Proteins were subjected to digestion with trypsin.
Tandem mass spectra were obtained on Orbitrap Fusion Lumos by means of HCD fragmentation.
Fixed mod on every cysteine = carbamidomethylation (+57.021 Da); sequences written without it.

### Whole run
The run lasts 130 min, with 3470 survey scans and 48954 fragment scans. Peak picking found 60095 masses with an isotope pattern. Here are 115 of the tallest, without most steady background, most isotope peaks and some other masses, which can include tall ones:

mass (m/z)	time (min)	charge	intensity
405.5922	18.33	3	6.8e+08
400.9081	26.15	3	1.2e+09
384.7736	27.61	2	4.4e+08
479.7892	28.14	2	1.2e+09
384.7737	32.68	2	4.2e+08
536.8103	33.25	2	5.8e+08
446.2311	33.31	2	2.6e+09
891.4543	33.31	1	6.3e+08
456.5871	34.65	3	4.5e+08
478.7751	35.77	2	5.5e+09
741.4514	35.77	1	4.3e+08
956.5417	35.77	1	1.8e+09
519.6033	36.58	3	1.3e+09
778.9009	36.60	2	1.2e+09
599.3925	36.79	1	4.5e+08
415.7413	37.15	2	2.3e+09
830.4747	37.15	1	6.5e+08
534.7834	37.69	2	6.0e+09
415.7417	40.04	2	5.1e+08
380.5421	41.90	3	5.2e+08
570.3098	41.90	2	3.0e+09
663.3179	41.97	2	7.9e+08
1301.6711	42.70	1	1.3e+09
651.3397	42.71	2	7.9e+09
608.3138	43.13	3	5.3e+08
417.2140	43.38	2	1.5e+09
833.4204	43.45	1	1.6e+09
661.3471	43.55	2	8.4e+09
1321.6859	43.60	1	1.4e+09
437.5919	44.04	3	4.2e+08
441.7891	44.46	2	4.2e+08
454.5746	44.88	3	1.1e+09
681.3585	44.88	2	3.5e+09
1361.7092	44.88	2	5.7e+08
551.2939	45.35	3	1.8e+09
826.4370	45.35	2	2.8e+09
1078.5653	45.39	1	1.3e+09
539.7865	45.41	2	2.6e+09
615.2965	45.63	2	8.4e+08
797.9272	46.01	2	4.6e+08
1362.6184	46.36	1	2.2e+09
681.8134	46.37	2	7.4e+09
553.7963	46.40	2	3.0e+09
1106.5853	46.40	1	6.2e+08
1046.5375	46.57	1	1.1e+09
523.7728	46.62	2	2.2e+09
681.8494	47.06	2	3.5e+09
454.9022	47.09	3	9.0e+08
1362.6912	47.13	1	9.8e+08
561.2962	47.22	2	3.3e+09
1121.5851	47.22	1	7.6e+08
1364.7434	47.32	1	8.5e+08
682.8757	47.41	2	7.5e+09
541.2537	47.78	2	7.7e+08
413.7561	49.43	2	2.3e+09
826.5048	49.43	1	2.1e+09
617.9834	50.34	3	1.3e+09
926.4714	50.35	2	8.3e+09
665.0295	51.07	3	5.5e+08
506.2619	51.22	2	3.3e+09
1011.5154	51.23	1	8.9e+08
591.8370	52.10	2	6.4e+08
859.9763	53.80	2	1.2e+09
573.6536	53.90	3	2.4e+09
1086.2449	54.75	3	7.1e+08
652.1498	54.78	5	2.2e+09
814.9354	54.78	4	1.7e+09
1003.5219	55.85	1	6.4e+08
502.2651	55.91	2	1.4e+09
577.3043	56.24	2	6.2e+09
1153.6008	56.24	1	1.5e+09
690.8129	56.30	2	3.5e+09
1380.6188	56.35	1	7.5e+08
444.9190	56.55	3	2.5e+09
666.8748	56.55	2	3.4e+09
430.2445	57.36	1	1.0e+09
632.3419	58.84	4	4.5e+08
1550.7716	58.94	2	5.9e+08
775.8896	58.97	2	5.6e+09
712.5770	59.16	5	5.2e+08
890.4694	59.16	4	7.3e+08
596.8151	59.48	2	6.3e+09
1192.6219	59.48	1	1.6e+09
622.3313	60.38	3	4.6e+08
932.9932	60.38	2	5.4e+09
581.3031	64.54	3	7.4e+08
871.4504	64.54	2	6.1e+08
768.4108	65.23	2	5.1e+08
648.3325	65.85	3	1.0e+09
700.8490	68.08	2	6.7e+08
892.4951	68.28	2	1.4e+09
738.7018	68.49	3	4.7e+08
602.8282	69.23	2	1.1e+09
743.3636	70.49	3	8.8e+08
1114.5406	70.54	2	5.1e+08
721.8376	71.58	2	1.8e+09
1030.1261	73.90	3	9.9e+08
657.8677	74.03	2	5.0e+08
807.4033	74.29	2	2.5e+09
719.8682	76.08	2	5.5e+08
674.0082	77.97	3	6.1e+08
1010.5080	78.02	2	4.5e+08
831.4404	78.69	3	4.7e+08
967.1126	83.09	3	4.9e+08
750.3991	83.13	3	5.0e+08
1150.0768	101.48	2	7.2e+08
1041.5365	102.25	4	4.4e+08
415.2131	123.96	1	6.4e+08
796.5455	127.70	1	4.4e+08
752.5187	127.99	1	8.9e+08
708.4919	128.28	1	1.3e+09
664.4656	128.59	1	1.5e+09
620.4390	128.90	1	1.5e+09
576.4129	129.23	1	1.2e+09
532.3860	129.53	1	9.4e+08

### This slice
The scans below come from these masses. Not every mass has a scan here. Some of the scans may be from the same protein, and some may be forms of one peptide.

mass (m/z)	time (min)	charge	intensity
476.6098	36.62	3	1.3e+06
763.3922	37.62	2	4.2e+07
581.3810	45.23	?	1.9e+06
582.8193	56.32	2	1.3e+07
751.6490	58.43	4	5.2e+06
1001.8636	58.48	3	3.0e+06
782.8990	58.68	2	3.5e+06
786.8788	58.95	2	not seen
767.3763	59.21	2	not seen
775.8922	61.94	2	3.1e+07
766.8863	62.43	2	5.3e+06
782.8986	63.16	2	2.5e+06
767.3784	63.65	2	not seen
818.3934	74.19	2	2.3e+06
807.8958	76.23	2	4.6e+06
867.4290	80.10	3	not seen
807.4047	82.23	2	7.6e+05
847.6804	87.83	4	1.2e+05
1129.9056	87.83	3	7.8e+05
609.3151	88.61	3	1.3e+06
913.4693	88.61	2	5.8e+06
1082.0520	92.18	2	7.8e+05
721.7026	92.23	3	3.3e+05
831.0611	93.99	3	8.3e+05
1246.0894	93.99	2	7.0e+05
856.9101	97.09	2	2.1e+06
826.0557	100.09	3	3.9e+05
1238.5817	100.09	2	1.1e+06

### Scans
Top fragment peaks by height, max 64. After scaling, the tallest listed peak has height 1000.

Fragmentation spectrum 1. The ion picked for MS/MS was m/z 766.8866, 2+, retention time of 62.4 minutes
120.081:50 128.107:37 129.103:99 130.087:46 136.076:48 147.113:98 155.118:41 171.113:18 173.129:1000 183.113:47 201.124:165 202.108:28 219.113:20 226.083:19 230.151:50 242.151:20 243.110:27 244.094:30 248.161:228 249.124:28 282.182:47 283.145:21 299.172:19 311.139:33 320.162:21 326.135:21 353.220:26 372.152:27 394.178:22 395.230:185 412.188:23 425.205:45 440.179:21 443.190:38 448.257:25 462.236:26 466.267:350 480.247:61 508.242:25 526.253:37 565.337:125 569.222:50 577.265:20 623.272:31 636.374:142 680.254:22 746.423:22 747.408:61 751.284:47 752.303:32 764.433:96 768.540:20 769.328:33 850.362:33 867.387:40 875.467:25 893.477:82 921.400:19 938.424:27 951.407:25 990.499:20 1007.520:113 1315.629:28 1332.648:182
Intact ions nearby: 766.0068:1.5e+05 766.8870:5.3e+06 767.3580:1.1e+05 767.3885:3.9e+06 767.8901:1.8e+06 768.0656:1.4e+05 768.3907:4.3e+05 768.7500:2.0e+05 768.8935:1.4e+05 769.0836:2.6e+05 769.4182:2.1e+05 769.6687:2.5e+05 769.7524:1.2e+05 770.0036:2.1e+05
Interpreted peaks: 147.11 is y1, 248.16 is y2, 395.23 is y3, 466.27 is y4, 565.34 is y5, 636.37 is y6, 764.43 is y7, 893.48 is y8, 1007.52 is y9, 1332.65 is y12, 201.12 is b2, 526.25 is b5, 129.10 is y1-H2O, 130.09 is y1-NH3, 230.15 is y2-H2O, 448.26 is y4-H2O, 746.42 is y7-H2O, 747.41 is y7-NH3, 875.47 is y8-H2O, 990.50 is y9-NH3, 1315.63 is y12-NH3, 183.11 is b2-H2O, 508.24 is b5-H2O, 623.27 is b6-NH3, 951.41 is b9-NH3, 173.13 is a2, 171.11 is int AV, 219.11 is int AF, 226.08 is int NE-H2O, 242.15 is int AVA, 244.09 is int NE, 249.12 is int FT, 299.17 is int QAV, 320.16 is int AFT, 326.14 is int D(-18.01)LD, 372.15 is int NEQ, 425.21 is int VD(-18.01)LD, 440.18 is int D(-18.01)LDN, 443.19 is int NEQA, 120.08 is imm(F)
What it could be:
1. TVD(-18.01)LDNEQAVAFTK (55%)
2. TVDLD(-18.01)NEQAVAFTK (35%)

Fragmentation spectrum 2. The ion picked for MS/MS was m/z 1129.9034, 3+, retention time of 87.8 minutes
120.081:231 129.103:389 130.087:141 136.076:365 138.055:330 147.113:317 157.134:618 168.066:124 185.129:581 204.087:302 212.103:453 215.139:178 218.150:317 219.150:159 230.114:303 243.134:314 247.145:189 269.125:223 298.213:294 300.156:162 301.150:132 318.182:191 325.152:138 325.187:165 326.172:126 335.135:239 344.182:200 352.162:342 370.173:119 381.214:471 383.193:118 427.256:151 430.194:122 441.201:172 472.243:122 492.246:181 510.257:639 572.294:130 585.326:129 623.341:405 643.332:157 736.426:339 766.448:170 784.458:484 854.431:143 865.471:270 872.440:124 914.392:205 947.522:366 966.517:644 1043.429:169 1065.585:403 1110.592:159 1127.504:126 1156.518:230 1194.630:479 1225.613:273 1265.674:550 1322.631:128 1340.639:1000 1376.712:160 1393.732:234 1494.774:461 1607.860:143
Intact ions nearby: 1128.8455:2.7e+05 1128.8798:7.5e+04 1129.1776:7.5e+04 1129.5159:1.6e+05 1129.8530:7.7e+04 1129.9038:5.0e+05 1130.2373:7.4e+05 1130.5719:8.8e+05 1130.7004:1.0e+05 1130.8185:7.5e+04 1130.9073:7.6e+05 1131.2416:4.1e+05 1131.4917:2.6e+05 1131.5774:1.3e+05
Interpreted peaks: 147.11 is y1, 218.15 is y2, 381.21 is y3, 510.26 is y4, 623.34 is y5, 736.43 is y6, 865.47 is y7, 966.52 is y8, 1065.59 is y9, 1194.63 is y10, 1265.67 is y11, 1393.73 is y12, 1494.77 is y13, 1607.86 is y14, 185.13 is b2, 298.21 is b3, 427.26 is b4, 585.33 is b6, 784.46 is b8, 947.52 is b9, 1110.59 is b10, 1225.61 is b11, 1340.64 is b12, 129.10 is y1-H2O, 130.09 is y1-NH3, 492.25 is y4-H2O, 766.45 is b8-H2O, 1322.63 is b12-H2O, 157.13 is a2, 212.10 is int PN, 215.14 is int LT, 230.11 is int TQ, 243.13 is int IE, 269.13 is int PNG, 300.16 is int IEG, 301.15 is int TQA, 326.17 is int TEL-H2O, 344.18 is int TEL, 370.17 is int PNGT, 430.19 is int TQAE, 136.08 is imm(Y)
What it could be:
1. AIIEGTKAYYDDPNGTALTQAEVTELIEYAK (99%)

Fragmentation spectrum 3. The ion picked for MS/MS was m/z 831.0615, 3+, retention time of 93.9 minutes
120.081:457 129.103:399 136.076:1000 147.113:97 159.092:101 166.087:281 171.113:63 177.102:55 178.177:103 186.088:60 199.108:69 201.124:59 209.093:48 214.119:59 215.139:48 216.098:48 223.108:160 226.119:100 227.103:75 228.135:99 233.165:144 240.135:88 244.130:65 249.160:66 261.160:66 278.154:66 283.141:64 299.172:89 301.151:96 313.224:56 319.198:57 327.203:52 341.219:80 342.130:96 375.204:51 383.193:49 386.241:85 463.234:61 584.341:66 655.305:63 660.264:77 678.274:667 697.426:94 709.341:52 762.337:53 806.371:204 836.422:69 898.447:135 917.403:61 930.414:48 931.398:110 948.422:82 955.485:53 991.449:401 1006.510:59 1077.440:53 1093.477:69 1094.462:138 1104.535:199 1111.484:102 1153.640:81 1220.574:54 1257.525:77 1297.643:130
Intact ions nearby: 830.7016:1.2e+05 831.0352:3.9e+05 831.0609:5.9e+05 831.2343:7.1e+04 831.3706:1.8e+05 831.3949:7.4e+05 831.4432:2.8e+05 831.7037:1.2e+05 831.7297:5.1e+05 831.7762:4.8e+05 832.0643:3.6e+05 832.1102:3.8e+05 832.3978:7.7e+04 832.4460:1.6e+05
Interpreted peaks: 166.09 is y1, 223.11 is y2, 678.27 is y7, 806.37 is y8, 991.45 is y10, 1104.54 is y11, 261.16 is b2, 375.20 is b3, 762.34 is b7, 948.42 is b8, 1111.48 is b9, 660.26 is y7-H2O, 917.40 is y9-NH3, 930.41 is b8-H2O, 931.40 is b8-NH3, 1093.48 is b9-H2O, 1094.46 is b9-NH3, 1257.53 is b10-NH3, 898.45 is b15-H2O^2, 233.17 is a2, 171.11 is int LG, 186.09 is int GQ, 199.11 is int PE-CO, 209.09 is int PE-H2O, 216.10 is int NT, 227.10 is int PE, 228.14 is int LN, 299.17 is int LGQ, 342.13 is int PED, 120.08 is imm(F), 136.08 is imm(Y), 159.09 is imm(W)
What it could be:
1. FLNTNGDWYYILGQKPEDGGGF (99%)

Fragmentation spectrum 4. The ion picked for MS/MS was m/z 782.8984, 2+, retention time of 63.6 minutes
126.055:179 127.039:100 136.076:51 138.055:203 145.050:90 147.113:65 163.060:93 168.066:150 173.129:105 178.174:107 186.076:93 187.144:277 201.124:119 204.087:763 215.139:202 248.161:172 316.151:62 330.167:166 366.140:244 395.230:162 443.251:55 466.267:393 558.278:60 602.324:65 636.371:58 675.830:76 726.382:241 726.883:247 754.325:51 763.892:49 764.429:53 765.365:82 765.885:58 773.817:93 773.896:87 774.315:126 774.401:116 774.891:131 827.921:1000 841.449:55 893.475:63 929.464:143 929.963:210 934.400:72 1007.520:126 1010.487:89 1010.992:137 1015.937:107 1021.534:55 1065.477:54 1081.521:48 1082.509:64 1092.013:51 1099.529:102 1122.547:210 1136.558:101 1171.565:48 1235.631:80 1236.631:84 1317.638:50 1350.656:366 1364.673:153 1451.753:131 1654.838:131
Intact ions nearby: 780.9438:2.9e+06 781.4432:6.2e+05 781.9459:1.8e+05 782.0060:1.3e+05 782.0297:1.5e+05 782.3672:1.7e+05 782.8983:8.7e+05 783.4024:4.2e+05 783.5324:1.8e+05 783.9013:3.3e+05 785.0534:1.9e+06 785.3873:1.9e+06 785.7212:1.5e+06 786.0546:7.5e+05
Interpreted peaks: no assignments
What it could be: no reliable match

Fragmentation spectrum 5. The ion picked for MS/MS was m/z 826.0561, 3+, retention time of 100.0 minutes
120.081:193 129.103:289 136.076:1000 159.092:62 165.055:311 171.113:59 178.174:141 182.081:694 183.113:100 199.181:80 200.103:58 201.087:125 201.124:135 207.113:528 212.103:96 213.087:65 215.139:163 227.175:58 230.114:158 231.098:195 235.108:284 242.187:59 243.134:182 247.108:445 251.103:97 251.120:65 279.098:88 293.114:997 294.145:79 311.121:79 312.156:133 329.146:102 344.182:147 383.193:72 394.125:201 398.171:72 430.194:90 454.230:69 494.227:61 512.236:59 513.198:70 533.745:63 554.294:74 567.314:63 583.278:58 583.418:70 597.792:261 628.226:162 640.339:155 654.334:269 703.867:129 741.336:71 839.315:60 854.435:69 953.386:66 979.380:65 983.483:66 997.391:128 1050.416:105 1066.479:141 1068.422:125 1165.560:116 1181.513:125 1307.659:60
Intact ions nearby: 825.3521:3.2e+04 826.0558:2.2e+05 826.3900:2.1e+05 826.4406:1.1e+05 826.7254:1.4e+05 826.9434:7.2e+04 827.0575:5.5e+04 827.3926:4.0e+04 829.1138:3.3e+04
Interpreted peaks: 182.08 is y1, 311.12 is y2, 235.11 is b2, 398.17 is b3, 513.20 is b4, 628.23 is b5, 839.32 is b7, 997.39 is b9, 1068.42 is b10, 1181.51 is b11, 293.11 is y2-H2O, 979.38 is b9-H2O, 1050.42 is b10-H2O, 207.11 is a2, 183.11 is int VT-H2O, 199.18 is int LI-CO, 200.10 is int QA, 201.09 is int AE, 201.12 is int VT, 212.10 is int PN, 213.09 is int DP, 215.14 is int LT, 227.18 is int LI, 230.11 is int TQ, 231.10 is int TE, 243.13 is int EL, 251.10 is int YD-CO, 279.10 is int YD, 329.15 is int QAE, 344.18 is int TEL, 394.13 is int YDD, 430.19 is int TQAE, 554.29 is int PNGTAL, 136.08 is imm(Y)
What it could be:
1. AYYDDPNGTALTQAEVTELIEY (90%)

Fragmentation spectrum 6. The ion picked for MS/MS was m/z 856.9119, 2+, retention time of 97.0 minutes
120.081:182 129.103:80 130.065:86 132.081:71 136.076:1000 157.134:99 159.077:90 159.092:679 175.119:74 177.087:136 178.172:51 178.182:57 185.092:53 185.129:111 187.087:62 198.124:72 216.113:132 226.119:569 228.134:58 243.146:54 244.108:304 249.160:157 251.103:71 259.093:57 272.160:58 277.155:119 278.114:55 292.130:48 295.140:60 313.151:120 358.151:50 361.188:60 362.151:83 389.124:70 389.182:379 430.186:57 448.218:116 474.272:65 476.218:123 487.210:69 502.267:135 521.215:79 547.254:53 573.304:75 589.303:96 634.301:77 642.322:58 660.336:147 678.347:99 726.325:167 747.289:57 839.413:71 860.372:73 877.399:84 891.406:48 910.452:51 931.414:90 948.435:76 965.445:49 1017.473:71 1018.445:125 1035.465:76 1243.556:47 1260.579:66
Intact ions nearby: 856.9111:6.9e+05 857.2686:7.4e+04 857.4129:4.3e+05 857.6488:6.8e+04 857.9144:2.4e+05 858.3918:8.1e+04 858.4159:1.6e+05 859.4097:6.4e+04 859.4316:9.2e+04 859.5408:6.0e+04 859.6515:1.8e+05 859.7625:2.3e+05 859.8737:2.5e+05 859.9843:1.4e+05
Interpreted peaks: 177.09 is y2, 678.35 is y6, 244.11 is b2, 430.19 is b3, 487.21 is b4, 877.40 is b7, 948.44 is b8, 1035.47 is b9, 1260.58 is b11, 159.08 is y2-H2O, 272.16 is y3-H2O, 660.34 is y6-H2O, 747.29 is b6-NH3, 860.37 is b7-NH3, 931.41 is b8-NH3, 1018.45 is b9-NH3, 1243.56 is b11-NH3, 216.11 is a2, 157.13 is int LA-CO, 185.09 is int SP, 185.13 is int LA, 198.12 is int PQ-CO, 226.12 is int PQ, 228.13 is int NL, 249.16 is int YL-CO, 277.16 is int YL, 278.11 is int YN, 292.13 is int QY, 295.14 is int SPQ-H2O, 313.15 is int SPQ, 389.18 is int PQY, 448.22 is int GYNL, 476.22 is int SPQY, 502.27 is int PQYL, 521.22 is int WGYN, 573.30 is int PQYLA, 136.08 is imm(Y), 159.09 is imm(W)
What it could be:
1. GWWGYNLASPQYLAS (98%)

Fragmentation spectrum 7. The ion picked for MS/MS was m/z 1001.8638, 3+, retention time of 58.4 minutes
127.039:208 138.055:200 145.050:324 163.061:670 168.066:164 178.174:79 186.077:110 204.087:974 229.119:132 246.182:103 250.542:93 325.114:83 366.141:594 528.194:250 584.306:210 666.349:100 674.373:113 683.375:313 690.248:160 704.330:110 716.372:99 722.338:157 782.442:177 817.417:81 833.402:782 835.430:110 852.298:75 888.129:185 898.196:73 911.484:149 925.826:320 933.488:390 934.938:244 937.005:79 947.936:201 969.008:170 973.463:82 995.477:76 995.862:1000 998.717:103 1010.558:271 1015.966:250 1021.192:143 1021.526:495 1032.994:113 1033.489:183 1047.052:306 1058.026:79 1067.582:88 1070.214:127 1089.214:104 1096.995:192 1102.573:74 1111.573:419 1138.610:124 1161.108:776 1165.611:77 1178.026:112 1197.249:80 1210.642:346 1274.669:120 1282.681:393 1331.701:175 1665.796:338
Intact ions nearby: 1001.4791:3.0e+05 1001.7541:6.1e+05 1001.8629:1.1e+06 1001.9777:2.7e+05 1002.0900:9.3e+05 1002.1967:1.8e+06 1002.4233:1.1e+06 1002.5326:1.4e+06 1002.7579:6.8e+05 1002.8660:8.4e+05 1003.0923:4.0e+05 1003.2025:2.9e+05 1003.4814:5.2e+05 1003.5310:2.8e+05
Interpreted peaks: 246.18 is y2, 674.37 is y6, 716.37 is y14^2, 835.43 is y16^2, 933.49 is y18^2, 969.01 is y19^2, 1047.05 is y21^2, 1111.57 is y22^2, 1161.11 is y23^2, 1210.64 is y24^2, 1274.67 is y25^2, 1331.70 is y26^2, 888.13 is y26^3, 925.83 is y27^3, 229.12 is b2, 584.31 is b5, 683.38 is b6, 782.44 is b7, 911.48 is b8, 1010.56 is b9, 1067.58 is b10, 1138.61 is b11, 937.01 is b18^2, 1165.61 is b23^2, 1102.57 is y22-H2O^2, 666.35 is b6-NH3, 995.86 is p-H2O^3
What it could be:
1. EVINQVVEVGAPVTHKGDESGLAPTTEVK (98%)

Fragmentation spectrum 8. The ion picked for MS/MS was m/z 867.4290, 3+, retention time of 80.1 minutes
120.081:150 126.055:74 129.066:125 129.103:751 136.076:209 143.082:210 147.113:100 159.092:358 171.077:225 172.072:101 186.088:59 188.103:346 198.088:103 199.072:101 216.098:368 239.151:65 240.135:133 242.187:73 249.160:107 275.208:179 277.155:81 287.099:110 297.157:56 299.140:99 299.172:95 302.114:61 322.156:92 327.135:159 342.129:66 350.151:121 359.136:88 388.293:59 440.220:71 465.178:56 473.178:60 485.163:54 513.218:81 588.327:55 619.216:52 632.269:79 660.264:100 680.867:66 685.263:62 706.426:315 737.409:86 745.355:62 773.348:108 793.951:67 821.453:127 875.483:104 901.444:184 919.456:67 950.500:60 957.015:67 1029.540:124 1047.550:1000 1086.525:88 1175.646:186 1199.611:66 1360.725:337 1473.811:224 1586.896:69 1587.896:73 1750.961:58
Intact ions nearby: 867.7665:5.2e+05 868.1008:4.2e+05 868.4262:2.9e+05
Interpreted peaks: 147.11 is y1, 275.21 is y2, 388.29 is y3, 706.43 is y7, 821.45 is y8, 950.50 is y9, 1047.55 is y10, 1175.65 is y11, 588.33 is y11^2, 1360.73 is y13, 680.87 is y13^2, 1473.81 is y14, 737.41 is y14^2, 1586.90 is y15, 793.95 is y15^2, 875.48 is y16^2, 957.02 is y17^2, 216.10 is b2, 129.10 is y1-H2O, 1029.54 is y10-H2O, 198.09 is b2-H2O, 199.07 is b2-NH3, 485.16 is b5-NH3, 188.10 is a2, 172.07 is int NG, 186.09 is int GQ, 242.19 is int LK, 249.16 is int YI-CO, 277.16 is int YI, 287.10 is int NGD, 299.14 is int YY-CO, 299.17 is int LGQ, 302.11 is int DW, 322.16 is int WY-CO, 327.14 is int YY, 342.13 is int PED, 350.15 is int WY, 359.14 is int GDW, 440.22 is int YYI, 465.18 is int DWY, 473.18 is int NGDW, 513.22 is int WYY, 120.08 is imm(F), 136.08 is imm(Y), 159.09 is imm(W), 1587.90 is y15 M+1
What it could be:
1. NTNGDWYYILGQKPEDGGGFLKK (99%)

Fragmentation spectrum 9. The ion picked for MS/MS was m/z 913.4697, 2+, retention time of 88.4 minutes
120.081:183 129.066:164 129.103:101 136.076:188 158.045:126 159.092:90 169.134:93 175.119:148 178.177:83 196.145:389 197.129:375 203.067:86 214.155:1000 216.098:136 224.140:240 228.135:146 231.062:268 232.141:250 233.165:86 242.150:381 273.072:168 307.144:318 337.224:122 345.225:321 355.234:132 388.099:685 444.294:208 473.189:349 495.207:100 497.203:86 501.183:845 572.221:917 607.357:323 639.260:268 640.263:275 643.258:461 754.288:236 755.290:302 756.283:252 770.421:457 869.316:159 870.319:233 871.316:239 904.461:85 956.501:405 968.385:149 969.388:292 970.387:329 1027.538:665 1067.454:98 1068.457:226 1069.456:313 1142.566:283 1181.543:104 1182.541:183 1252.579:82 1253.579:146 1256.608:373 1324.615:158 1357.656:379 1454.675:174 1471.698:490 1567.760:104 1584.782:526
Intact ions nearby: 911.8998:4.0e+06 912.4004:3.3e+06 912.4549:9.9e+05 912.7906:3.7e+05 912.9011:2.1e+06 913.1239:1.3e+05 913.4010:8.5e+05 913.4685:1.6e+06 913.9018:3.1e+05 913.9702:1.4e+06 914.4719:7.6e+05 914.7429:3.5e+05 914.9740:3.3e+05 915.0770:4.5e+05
Interpreted peaks: 175.12 is y1, 232.14 is y2, 345.23 is y3, 444.29 is y4, 607.36 is y5, 770.42 is y6, 956.50 is y7, 1027.54 is y8, 1142.57 is y9, 1256.61 is y10, 1357.66 is y11, 1471.70 is y12, 1584.78 is y13, 242.15 is b2, 355.23 is b3, 1454.68 is y12-NH3, 1567.76 is y13-NH3, 224.14 is b2-H2O, 337.22 is b3-H2O, 214.16 is a2, 904.46 is p-H2O^2, 216.10 is int NT, 228.14 is int LN, 136.08 is imm(Y), 159.09 is imm(W)
What it could be:
1. QILNTNDAWYYVLGR (99%)

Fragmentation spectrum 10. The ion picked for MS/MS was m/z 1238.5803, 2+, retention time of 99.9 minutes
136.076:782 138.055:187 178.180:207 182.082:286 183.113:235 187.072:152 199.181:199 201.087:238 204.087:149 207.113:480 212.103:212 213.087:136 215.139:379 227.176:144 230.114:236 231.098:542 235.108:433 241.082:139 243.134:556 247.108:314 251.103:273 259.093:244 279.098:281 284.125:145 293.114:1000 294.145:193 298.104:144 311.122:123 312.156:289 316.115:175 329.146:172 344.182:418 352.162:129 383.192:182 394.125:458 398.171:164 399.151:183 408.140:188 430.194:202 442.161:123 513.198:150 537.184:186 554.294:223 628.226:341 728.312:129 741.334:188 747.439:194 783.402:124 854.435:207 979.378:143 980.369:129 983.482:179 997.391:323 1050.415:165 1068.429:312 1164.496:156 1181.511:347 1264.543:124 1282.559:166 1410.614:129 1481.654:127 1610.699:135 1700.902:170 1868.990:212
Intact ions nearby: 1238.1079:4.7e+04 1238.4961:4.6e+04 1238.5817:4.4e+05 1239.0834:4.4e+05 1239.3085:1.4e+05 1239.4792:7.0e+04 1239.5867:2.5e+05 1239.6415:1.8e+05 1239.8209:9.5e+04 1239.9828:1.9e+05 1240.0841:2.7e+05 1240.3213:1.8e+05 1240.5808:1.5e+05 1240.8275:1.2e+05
Same neutral mass as scan 5, in a different charge state and at about the same time. Shared peaks include scan 5's b3, b4, b5, b9, b10, b11, y1 and y2.
Interpreted peaks: 182.08 is y1, 311.12 is y2, 235.11 is b2, 398.17 is b3, 513.20 is b4, 628.23 is b5, 997.39 is b9, 1068.43 is b10, 1181.51 is b11, 1282.56 is b12, 1410.61 is b13, 1481.65 is b14, 1610.70 is b15, 293.11 is y2-H2O, 979.38 is b9-H2O, 980.37 is b9-NH3, 1050.42 is b10-H2O, 1264.54 is b12-H2O, 207.11 is a2, 212.10 is int GTA-H2O, 230.11 is int GTA, 329.15 is int QAE, 344.18 is int TEL, 394.13 is int YDD, 430.19 is int TQAE, 442.16 is int YYD, 554.29 is int PNGTAL, 136.08 is imm(Y)
What it could be:
1. AYYDDPNGTALTQAEVTELIEY (99%)

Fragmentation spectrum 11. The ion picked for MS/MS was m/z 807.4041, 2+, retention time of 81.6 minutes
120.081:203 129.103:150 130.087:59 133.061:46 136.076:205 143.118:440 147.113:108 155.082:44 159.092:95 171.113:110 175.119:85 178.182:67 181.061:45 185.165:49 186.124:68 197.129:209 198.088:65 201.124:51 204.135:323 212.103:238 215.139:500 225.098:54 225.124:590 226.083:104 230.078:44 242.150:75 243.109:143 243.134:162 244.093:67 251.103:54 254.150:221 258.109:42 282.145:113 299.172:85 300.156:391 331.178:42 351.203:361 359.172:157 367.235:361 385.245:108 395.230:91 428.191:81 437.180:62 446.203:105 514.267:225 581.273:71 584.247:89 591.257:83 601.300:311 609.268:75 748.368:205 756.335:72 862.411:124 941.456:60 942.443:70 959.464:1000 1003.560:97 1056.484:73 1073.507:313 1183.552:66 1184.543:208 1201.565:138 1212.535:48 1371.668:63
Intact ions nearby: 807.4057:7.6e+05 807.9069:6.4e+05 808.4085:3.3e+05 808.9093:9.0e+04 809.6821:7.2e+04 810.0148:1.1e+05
Interpreted peaks: 147.11 is y1, 204.14 is y2, 351.20 is y3, 514.27 is y4, 601.30 is y5, 748.37 is y6, 862.41 is y7, 959.46 is y8, 1073.51 is y9, 1201.57 is y10, 1371.67 is y12, 243.13 is b2, 300.16 is b3, 129.10 is y1-H2O, 130.09 is y1-NH3, 186.12 is y2-H2O, 941.46 is y8-H2O, 942.44 is y8-NH3, 1056.48 is y9-NH3, 1183.55 is y10-H2O, 1184.54 is y10-NH3, 225.12 is b2-H2O, 282.15 is b3-H2O, 395.23 is b4-H2O, 215.14 is a2, 143.12 is int LG-CO, 171.11 is int LG, 212.10 is int NP, 242.15 is int IQ, 243.11 is int QN, 251.10 is int SY, 299.17 is int GIQ, 359.17 is int PNF, 446.20 is int PNFS, 609.27 is int PNFSY, 756.34 is int PNFSYF, 120.08 is imm(F), 136.08 is imm(Y)
What it could be:
1. ELGIQNPNFSYFGK (99%)

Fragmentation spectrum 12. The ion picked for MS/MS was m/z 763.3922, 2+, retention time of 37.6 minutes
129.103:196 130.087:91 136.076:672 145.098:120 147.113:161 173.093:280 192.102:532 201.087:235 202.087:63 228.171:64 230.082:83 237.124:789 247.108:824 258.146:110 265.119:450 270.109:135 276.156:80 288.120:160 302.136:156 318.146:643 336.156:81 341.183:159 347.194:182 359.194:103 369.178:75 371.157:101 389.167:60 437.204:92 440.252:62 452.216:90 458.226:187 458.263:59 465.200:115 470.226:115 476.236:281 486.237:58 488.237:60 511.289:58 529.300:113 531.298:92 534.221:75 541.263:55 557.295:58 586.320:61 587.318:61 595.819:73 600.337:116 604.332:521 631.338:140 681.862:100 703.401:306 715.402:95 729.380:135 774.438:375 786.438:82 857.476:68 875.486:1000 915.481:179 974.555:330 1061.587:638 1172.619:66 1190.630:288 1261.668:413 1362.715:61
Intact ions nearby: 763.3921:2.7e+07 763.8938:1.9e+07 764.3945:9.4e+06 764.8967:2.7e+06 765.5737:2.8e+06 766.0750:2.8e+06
Interpreted peaks: 147.11 is y1, 276.16 is y2, 347.19 is y3, 476.24 is y4, 604.33 is y5, 703.40 is y6, 774.44 is y7, 875.49 is y8, 974.56 is y9, 1061.59 is y10, 531.30 is y10^2, 1190.63 is y11, 595.82 is y11^2, 1261.67 is y12, 631.34 is y12^2, 1362.72 is y13, 681.86 is y13^2, 265.12 is b2, 336.16 is b3, 465.20 is b4, 129.10 is y1-H2O, 130.09 is y1-NH3, 258.15 is y2-H2O, 458.23 is y4-H2O, 586.32 is y5-H2O, 857.48 is y8-H2O, 1172.62 is y11-H2O, 247.11 is b2-H2O, 318.15 is b3-H2O, 534.22 is b5-H2O, 237.12 is a2, 437.20 is a4, 145.10 is int TA-CO, 173.09 is int TA, 201.09 is int AE, 228.17 is int VK, 270.11 is int AES-H2O, 288.12 is int AES, 302.14 is int TAE, 359.19 is int SVTA, 389.17 is int TAES, 136.08 is imm(Y)
What it could be:
1. YTAESVTAVKEAEK (99%)

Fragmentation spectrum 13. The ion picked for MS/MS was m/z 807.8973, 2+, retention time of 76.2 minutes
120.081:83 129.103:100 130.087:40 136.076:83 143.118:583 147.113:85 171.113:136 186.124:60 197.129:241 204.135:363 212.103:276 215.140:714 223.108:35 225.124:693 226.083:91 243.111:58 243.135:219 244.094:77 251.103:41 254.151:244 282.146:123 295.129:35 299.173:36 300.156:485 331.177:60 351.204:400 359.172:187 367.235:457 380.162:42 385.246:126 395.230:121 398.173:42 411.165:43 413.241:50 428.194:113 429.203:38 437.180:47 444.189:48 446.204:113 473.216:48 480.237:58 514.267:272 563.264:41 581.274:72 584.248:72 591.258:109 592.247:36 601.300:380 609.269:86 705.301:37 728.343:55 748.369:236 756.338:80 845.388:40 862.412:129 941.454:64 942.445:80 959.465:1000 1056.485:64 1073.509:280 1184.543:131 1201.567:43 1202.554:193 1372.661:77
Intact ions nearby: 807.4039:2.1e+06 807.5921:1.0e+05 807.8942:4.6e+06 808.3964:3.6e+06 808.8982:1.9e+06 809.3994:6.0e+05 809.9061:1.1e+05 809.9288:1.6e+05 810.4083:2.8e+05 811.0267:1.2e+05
Compared with scan 11, the neutral mass is about 0.99 Da heavier. The peaks in common include scan 11's y2, y3, y4, y5, y6, y7, y8 and y9. Moved by the same mass: scan 11's y10 to 1202.55, y12 to 1372.66.
Interpreted peaks: 147.11 is y1, 204.14 is y2, 351.20 is y3, 514.27 is y4, 601.30 is y5, 748.37 is y6, 862.41 is y7, 959.47 is y8, 480.24 is y8^2, 1073.51 is y9, 1202.55 is y10, 1372.66 is y12, 243.14 is b2, 300.16 is b3, 413.24 is b4, 129.10 is y1-H2O, 130.09 is y1-NH3, 186.12 is y2-H2O, 845.39 is y7-NH3, 941.45 is y8-H2O, 942.45 is y8-NH3, 1056.49 is y9-NH3, 1184.54 is y10-H2O, 225.12 is b2-H2O, 282.15 is b3-H2O, 395.23 is b4-H2O, 215.14 is a2, 385.25 is a4, 143.12 is int LG-CO, 171.11 is int LG, 212.10 is int NP, 223.11 is int SY-CO, 244.09 is int Q(+0.98)N, 251.10 is int SY, 359.17 is int PNF, 380.16 is int FSY-H2O, 398.17 is int FSY, 446.20 is int PNFS, 473.22 is int NPNF, 609.27 is int PNFSY, 756.34 is int PNFSYF, 120.08 is imm(F), 136.08 is imm(Y)
What it could be:
1. ELGIQ(+0.98)NPNFSYFGK (98%)

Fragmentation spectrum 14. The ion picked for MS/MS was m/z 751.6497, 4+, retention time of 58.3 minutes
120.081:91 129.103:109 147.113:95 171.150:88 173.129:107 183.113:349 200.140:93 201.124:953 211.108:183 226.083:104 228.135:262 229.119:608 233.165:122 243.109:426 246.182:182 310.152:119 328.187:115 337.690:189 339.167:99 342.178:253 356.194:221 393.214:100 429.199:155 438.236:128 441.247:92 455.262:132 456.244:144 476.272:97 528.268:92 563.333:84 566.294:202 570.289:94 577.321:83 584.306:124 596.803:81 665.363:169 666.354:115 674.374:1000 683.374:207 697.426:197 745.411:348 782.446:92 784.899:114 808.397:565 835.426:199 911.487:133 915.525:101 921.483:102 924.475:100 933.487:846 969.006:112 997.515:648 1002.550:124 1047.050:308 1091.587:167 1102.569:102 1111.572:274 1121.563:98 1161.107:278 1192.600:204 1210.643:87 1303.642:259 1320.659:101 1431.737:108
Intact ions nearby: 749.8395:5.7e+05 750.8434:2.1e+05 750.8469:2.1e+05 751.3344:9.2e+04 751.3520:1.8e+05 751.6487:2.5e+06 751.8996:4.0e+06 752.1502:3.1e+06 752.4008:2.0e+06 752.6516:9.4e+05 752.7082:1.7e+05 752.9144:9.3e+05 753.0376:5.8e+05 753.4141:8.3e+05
Same neutral mass as scan 7, at another charge and at about the same time. The peaks in common include scan 7's y6, y16^2, y18^2, y19^2, y21^2, y22^2, y23^2 and y24^2.
Interpreted peaks: 147.11 is y1, 246.18 is y2, 476.27 is y4, 577.32 is y5, 674.37 is y6, 337.69 is y6^2, 745.41 is y7, 915.53 is y9, 1002.55 is y10, 1303.64 is y13, 1431.74 is y14, 784.90 is y15^2, 835.43 is y16^2, 933.49 is y18^2, 969.01 is y19^2, 997.52 is y20^2, 1047.05 is y21^2, 1111.57 is y22^2, 1161.11 is y23^2, 1210.64 is y24^2, 229.12 is b2, 456.24 is b4, 584.31 is b5, 683.37 is b6, 782.45 is b7, 911.49 is b8, 129.10 is y1-H2O, 924.48 is y18-H2O^2, 1102.57 is y22-H2O^2, 211.11 is b2-H2O, 438.24 is b4-H2O, 665.36 is b6-H2O, 666.35 is b6-NH3, 201.12 is a2, 200.14 is int IN-CO, 228.14 is int IN, 243.11 is int NQ, 328.19 is int VVE, 342.18 is int NQV, 356.19 is int INQ, 429.20 is int PTTE, 441.25 is int NQVV, 455.26 is int VINQ, 528.27 is int PTTEV, 563.33 is int PVTHK
What it could be:
1. EVINQVVEVGAPVTHKGDESGLAPTTEVK (98%)

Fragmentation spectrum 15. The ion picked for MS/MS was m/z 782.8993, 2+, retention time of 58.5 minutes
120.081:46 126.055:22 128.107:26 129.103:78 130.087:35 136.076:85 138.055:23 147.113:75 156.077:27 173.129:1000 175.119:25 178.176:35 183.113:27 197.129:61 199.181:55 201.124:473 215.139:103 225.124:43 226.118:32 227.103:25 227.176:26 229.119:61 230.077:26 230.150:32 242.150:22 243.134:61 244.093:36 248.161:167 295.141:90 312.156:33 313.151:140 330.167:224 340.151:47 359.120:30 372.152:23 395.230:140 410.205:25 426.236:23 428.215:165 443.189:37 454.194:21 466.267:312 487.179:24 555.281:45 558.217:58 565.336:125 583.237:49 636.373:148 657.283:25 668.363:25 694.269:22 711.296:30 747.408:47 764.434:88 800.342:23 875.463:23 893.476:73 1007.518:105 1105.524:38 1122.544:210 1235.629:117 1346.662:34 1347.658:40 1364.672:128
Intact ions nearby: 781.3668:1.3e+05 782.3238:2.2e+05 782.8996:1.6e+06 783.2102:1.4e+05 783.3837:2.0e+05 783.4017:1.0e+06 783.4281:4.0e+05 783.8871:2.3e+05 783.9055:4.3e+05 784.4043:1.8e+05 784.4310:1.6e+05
Interpreted peaks: no assignments
What it could be: unassigned

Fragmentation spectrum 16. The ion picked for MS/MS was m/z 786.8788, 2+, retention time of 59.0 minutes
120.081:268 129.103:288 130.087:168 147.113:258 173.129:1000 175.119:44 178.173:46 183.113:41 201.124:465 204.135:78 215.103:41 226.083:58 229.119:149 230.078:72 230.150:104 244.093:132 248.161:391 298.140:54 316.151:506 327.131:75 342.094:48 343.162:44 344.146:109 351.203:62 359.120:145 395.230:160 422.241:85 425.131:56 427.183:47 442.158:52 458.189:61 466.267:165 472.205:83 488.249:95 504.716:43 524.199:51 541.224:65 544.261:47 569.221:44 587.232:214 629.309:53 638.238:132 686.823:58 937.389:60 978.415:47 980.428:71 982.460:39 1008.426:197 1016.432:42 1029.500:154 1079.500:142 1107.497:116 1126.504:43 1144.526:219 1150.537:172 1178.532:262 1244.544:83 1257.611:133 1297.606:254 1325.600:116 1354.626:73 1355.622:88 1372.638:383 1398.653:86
Interpreted peaks: 147.11 is y1, 248.16 is y2, 395.23 is y3, 466.27 is y4, 1029.50 is y9, 1144.53 is y10, 1257.61 is y11, 629.31 is y11^2, 1372.64 is y12, 686.82 is y12^2, 201.12 is b2, 316.15 is b3, 544.26 is b5, 937.39 is b8, 1008.43 is b9, 1107.50 is b10, 1178.53 is b11, 1325.60 is b12, 129.10 is y1-H2O, 130.09 is y1-NH3, 230.15 is y2-H2O, 1354.63 is y12-H2O, 1355.62 is y12-NH3, 183.11 is b2-H2O, 298.14 is b3-H2O, 173.13 is a2, 980.43 is a9, 1079.50 is a10, 1150.54 is a11, 1297.61 is a12, 215.10 is int VD, 229.12 is int DL, 230.08 is int DN, 343.16 is int LDN, 344.15 is int DLD, 458.19 is int DLDN, 120.08 is imm(F)
What it could be:
1. TVDLDNEQAVAFTK plus a sodium ion in place of a proton (+21.982 Da), site not determined (90%)

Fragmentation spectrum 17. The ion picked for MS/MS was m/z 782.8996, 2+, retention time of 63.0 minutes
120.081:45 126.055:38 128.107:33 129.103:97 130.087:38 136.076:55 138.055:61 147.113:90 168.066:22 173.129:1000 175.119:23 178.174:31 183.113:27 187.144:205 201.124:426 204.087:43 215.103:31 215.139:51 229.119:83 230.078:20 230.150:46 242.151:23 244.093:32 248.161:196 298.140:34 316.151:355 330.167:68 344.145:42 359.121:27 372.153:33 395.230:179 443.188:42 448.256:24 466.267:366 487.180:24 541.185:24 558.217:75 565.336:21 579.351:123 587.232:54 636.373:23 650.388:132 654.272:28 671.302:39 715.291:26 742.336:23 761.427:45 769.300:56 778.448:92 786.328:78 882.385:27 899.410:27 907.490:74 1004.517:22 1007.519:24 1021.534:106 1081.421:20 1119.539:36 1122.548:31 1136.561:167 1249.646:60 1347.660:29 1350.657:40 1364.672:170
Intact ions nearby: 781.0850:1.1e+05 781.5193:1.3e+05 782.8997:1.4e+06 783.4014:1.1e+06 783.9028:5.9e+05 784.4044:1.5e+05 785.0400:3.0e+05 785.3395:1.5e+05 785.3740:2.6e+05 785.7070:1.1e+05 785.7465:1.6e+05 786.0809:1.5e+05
Interpreted peaks: no assignments
What it could be: unidentified

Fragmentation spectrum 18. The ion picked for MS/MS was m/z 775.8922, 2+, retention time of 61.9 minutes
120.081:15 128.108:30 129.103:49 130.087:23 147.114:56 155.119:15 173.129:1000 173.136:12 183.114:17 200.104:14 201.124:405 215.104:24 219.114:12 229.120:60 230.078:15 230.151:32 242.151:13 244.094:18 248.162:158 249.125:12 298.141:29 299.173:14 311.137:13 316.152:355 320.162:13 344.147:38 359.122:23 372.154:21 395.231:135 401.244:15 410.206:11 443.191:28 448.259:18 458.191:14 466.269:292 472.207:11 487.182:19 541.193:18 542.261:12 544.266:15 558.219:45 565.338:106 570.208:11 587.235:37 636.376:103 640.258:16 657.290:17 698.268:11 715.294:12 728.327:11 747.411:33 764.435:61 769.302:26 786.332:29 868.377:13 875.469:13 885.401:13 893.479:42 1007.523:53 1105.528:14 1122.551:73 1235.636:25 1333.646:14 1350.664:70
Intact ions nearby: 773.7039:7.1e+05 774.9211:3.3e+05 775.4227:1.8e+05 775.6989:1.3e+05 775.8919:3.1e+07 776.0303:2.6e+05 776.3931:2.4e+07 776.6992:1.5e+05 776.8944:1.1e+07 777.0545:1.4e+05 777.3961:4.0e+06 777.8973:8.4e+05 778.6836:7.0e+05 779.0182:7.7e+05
Relative to scan 16, the neutral mass is about 21.97 Da lighter. Recurring here: scan 16's b2, b3, b5, y1, y2, y3 and y4. Moved by the same mass: scan 16's y9 to 1007.52, y10 to 1122.55, y11 to 1235.64, y12 to 1350.66.
Interpreted peaks: 147.11 is y1, 248.16 is y2, 395.23 is y3, 466.27 is y4, 565.34 is y5, 636.38 is y6, 764.44 is y7, 893.48 is y8, 1007.52 is y9, 1122.55 is y10, 1235.64 is y11, 1350.66 is y12, 201.12 is b2, 316.15 is b3, 544.27 is b5, 129.10 is y1-H2O, 130.09 is y1-NH3, 230.15 is y2-H2O, 448.26 is y4-H2O, 747.41 is y7-NH3, 875.47 is y8-H2O, 1105.53 is y10-NH3, 1333.65 is y12-NH3, 183.11 is b2-H2O, 298.14 is b3-H2O, 173.13 is a2, 200.10 is int QA, 215.10 is int VD, 219.11 is int AF, 229.12 is int DL, 230.08 is int DN, 242.15 is int AVA, 244.09 is int NE, 249.13 is int FT, 299.17 is int QAV, 320.16 is int AFT, 344.15 is int DLD, 359.12 is int DNE, 372.15 is int NEQ, 443.19 is int NEQA, 458.19 is int DLDN, 472.21 is int LDNE, 487.18 is int DNEQ, 120.08 is imm(F)
What it could be:
1. TVDLDNEQAVAFTK (99%)

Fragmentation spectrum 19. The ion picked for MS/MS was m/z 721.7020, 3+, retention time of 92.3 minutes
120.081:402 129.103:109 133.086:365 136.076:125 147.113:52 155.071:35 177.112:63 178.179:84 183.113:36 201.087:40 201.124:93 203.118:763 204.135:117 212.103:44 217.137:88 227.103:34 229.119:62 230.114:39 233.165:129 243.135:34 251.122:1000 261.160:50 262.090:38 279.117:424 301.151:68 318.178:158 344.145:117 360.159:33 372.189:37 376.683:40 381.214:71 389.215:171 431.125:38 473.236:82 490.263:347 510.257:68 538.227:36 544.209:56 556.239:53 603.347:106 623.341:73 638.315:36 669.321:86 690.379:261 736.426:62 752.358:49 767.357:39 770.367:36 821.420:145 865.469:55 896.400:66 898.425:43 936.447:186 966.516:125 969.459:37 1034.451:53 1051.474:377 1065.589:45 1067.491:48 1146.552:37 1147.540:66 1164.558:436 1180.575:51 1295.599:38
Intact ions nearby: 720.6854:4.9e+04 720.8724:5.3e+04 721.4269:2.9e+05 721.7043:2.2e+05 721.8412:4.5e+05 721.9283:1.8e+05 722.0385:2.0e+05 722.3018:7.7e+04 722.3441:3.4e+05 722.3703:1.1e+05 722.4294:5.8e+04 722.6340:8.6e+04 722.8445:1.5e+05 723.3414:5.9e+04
Against scan 2, this peptide measures about 1224.60 Da lighter. Shared peaks include scan 2's y1, y3, y4, y5, y6, y7, y8 and y9.
Interpreted peaks: 147.11 is y1, 381.21 is y3, 510.26 is y4, 623.34 is y5, 736.43 is y6, 865.47 is y7, 966.52 is y8, 1065.59 is y9, 556.24 is b6, 669.32 is b7, 770.37 is b8, 898.43 is b9, 969.46 is b10, 129.10 is y1-H2O, 201.12 is y2-NH3, 538.23 is b6-H2O, 752.36 is b8-H2O, 136.08 is imm(Y)
What it could be:
1. DPNGTALTQAEVTELIEYAK (90%)

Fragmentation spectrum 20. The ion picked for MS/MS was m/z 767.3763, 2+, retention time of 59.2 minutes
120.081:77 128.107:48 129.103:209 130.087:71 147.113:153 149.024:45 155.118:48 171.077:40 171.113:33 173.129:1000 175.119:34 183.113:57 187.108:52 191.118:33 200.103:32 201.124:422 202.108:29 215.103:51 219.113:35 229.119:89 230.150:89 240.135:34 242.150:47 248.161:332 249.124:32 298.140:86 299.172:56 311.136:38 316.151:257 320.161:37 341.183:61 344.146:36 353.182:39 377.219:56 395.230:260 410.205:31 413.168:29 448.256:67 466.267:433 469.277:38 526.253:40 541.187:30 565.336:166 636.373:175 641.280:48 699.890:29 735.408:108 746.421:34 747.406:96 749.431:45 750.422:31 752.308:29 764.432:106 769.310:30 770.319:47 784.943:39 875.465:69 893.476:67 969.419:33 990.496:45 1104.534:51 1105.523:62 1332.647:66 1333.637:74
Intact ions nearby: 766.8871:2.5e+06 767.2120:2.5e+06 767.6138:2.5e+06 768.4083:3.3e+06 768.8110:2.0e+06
Compared with scan 18, this peptide measures about 17.03 Da lighter. Recurring here: scan 18's y1, y2, y3, y4, y5, y6, y7 and y8. Shifted by that mass: that scan's y9 to 990.50, y10 to 1105.52, y12 to 1333.64.
Interpreted peaks: 147.11 is y1, 248.16 is y2, 395.23 is y3, 466.27 is y4, 565.34 is y5, 636.37 is y6, 764.43 is y7, 893.48 is y8, 990.50 is y9, 1105.52 is y10, 1333.64 is y12, 201.12 is b2, 316.15 is b3, 641.28 is b6, 770.32 is b7, 969.42 is b9, 129.10 is y1-H2O, 130.09 is y1-NH3, 230.15 is y2-H2O, 377.22 is y3-H2O, 448.26 is y4-H2O, 746.42 is y7-H2O, 747.41 is y7-NH3, 875.47 is y8-H2O, 183.11 is b2-H2O, 298.14 is b3-H2O, 526.25 is b5-H2O, 752.31 is b7-H2O, 173.13 is a2, 171.11 is int AV, 187.11 is int VD-CO, 191.12 is int AF-CO, 200.10 is int QA, 215.10 is int VD, 219.11 is int AF, 229.12 is int DL, 242.15 is int AVA, 249.12 is int FT, 299.17 is int QAV, 320.16 is int AFT, 344.15 is int DLD, 120.08 is imm(F)
What it could be:
1. TVDLDN(-17.03)EQAVAFTK (75%)

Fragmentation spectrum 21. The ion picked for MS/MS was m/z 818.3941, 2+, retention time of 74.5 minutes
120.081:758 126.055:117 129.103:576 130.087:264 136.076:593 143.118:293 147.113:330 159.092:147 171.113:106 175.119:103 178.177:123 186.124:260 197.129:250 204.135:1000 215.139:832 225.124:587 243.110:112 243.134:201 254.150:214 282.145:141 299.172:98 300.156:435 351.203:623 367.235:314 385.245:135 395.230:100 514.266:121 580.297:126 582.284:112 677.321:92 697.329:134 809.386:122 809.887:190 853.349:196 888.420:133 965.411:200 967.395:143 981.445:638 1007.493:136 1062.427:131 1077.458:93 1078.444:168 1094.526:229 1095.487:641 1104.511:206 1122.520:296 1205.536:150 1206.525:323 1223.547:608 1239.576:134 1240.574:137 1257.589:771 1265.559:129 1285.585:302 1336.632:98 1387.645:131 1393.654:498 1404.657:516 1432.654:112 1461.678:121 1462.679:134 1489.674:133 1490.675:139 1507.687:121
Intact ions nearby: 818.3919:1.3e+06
Interpreted peaks: no assignments
What it could be: unassigned

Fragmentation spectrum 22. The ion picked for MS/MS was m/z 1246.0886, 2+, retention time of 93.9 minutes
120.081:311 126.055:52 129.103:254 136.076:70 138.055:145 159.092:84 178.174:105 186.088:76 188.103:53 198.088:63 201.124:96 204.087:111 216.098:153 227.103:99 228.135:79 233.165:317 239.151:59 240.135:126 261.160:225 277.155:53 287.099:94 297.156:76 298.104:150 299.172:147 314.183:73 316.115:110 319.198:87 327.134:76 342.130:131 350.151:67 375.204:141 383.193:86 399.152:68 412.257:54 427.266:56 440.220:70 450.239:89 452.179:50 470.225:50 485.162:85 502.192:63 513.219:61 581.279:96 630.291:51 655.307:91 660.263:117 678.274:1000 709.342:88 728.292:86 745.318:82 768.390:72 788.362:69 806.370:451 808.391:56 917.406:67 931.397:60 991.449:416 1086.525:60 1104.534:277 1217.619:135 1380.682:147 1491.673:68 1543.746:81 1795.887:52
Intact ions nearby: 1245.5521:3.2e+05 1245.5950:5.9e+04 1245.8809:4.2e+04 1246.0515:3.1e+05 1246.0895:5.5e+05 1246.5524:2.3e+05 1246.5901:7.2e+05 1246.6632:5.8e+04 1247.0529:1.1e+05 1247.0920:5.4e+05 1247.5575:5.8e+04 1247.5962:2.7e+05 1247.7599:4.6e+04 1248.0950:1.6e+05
Same neutral mass as scan 3, at another charge and at about the same time. Shared peaks include that scan's b2, b3, y7, y8, y10 and y11.
Interpreted peaks: 452.18 is y5, 678.27 is y7, 806.37 is y8, 991.45 is y10, 1104.53 is y11, 1217.62 is y12, 1380.68 is y13, 1543.75 is y14, 261.16 is b2, 375.20 is b3, 660.26 is y7-H2O, 788.36 is y8-H2O, 917.41 is y9-NH3, 1086.53 is y11-H2O, 630.29 is b6-NH3, 745.32 is b7-NH3, 931.40 is b8-NH3, 1795.89 is b15-H2O, 233.17 is a2, 186.09 is int GQ, 188.10 is int NT-CO, 198.09 is int NT-H2O, 216.10 is int NT, 227.10 is int PE, 228.14 is int LN, 277.16 is int YI, 287.10 is int NGD, 299.17 is int LGQ, 314.18 is int GQK, 327.13 is int YY, 342.13 is int PED, 350.15 is int WY, 399.15 is int PEDG, 412.26 is int ILGQ, 427.27 is int LGQK, 440.22 is int YYI, 470.23 is int KPED, 120.08 is imm(F), 136.08 is imm(Y), 159.09 is imm(W)
What it could be:
1. FLNTNGDWYYILGQKPEDGGGF (90%)

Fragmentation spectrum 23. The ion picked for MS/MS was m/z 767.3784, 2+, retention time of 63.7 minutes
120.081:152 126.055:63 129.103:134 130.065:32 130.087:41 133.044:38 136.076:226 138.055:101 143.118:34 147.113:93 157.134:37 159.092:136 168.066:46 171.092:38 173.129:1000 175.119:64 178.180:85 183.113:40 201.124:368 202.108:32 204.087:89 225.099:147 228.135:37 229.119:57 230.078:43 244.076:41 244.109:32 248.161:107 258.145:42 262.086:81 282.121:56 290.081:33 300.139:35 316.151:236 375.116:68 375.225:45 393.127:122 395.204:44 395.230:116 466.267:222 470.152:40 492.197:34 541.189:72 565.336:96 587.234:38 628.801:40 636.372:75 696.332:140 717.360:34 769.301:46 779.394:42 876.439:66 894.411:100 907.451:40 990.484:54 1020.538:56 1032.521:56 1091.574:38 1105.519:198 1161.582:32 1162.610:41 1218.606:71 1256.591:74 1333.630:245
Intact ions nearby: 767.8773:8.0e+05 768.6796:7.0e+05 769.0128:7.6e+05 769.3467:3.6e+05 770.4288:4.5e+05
Compared with scan 18, the neutral mass is about 17.03 Da lighter. Shared peaks include scan 18's b2, b3, y1, y2, y3, y4, y5 and y6. Moved by the same mass: that scan's y9 to 990.48, y10 to 1105.52, y11 to 1218.61, y12 to 1333.63.
Interpreted peaks: 147.11 is y1, 248.16 is y2, 395.23 is y3, 466.27 is y4, 565.34 is y5, 636.37 is y6, 990.48 is y9, 1105.52 is y10, 1218.61 is y11, 1333.63 is y12, 201.12 is b2, 316.15 is b3, 129.10 is y1-H2O, 130.09 is y1-NH3, 183.11 is b2-H2O, 173.13 is a2, 229.12 is int DL, 230.08 is int DN, 470.15 is int DNEQ(-17.03), 120.08 is imm(F)
What it could be:
1. TVDLDNEQ(-17.03)AVAFTK (60%)
2. TVDLDN(-17.03)EQAVAFTK (15%)

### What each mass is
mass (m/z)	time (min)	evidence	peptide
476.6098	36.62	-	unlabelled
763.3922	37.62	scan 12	YTAESVTAVKEAEK
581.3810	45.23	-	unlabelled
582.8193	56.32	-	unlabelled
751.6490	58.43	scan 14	EVINQVVEVGAPVTHKGDESGLAPTTEVK
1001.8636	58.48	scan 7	EVINQVVEVGAPVTHKGDESGLAPTTEVK
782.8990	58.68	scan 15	unlabelled
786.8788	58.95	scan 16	TVDLDNEQAVAFTK, carrying a sodium ion in place of a proton (+21.982 Da) at an undetermined site
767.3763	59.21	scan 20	TVDLDN(-17.03)EQAVAFTK (uncertain)
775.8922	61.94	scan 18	TVDLDNEQAVAFTK
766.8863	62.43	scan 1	TVD(-18.01)LDNEQAVAFTK (site uncertain)
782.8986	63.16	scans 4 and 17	unlabelled
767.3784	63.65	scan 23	TVDLDNEQ(-17.03)AVAFTK (uncertain)
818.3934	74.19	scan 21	unlabelled
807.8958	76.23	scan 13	ELGIQ(+0.98)NPNFSYFGK
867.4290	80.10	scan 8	NTNGDWYYILGQKPEDGGGFLKK
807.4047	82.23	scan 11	ELGIQNPNFSYFGK
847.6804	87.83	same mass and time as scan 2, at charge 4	AIIEGTKAYYDDPNGTALTQAEVTELIEYAK
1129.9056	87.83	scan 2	AIIEGTKAYYDDPNGTALTQAEVTELIEYAK
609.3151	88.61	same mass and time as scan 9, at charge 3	QILNTNDAWYYVLGR
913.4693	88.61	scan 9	QILNTNDAWYYVLGR
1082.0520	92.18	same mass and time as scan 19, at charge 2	DPNGTALTQAEVTELIEYAK
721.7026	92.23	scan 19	DPNGTALTQAEVTELIEYAK
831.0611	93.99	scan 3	FLNTNGDWYYILGQKPEDGGGF
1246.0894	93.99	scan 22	FLNTNGDWYYILGQKPEDGGGF
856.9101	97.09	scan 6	GWWGYNLASPQYLAS
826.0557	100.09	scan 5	AYYDDPNGTALTQAEVTELIEY
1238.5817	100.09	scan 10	AYYDDPNGTALTQAEVTELIEY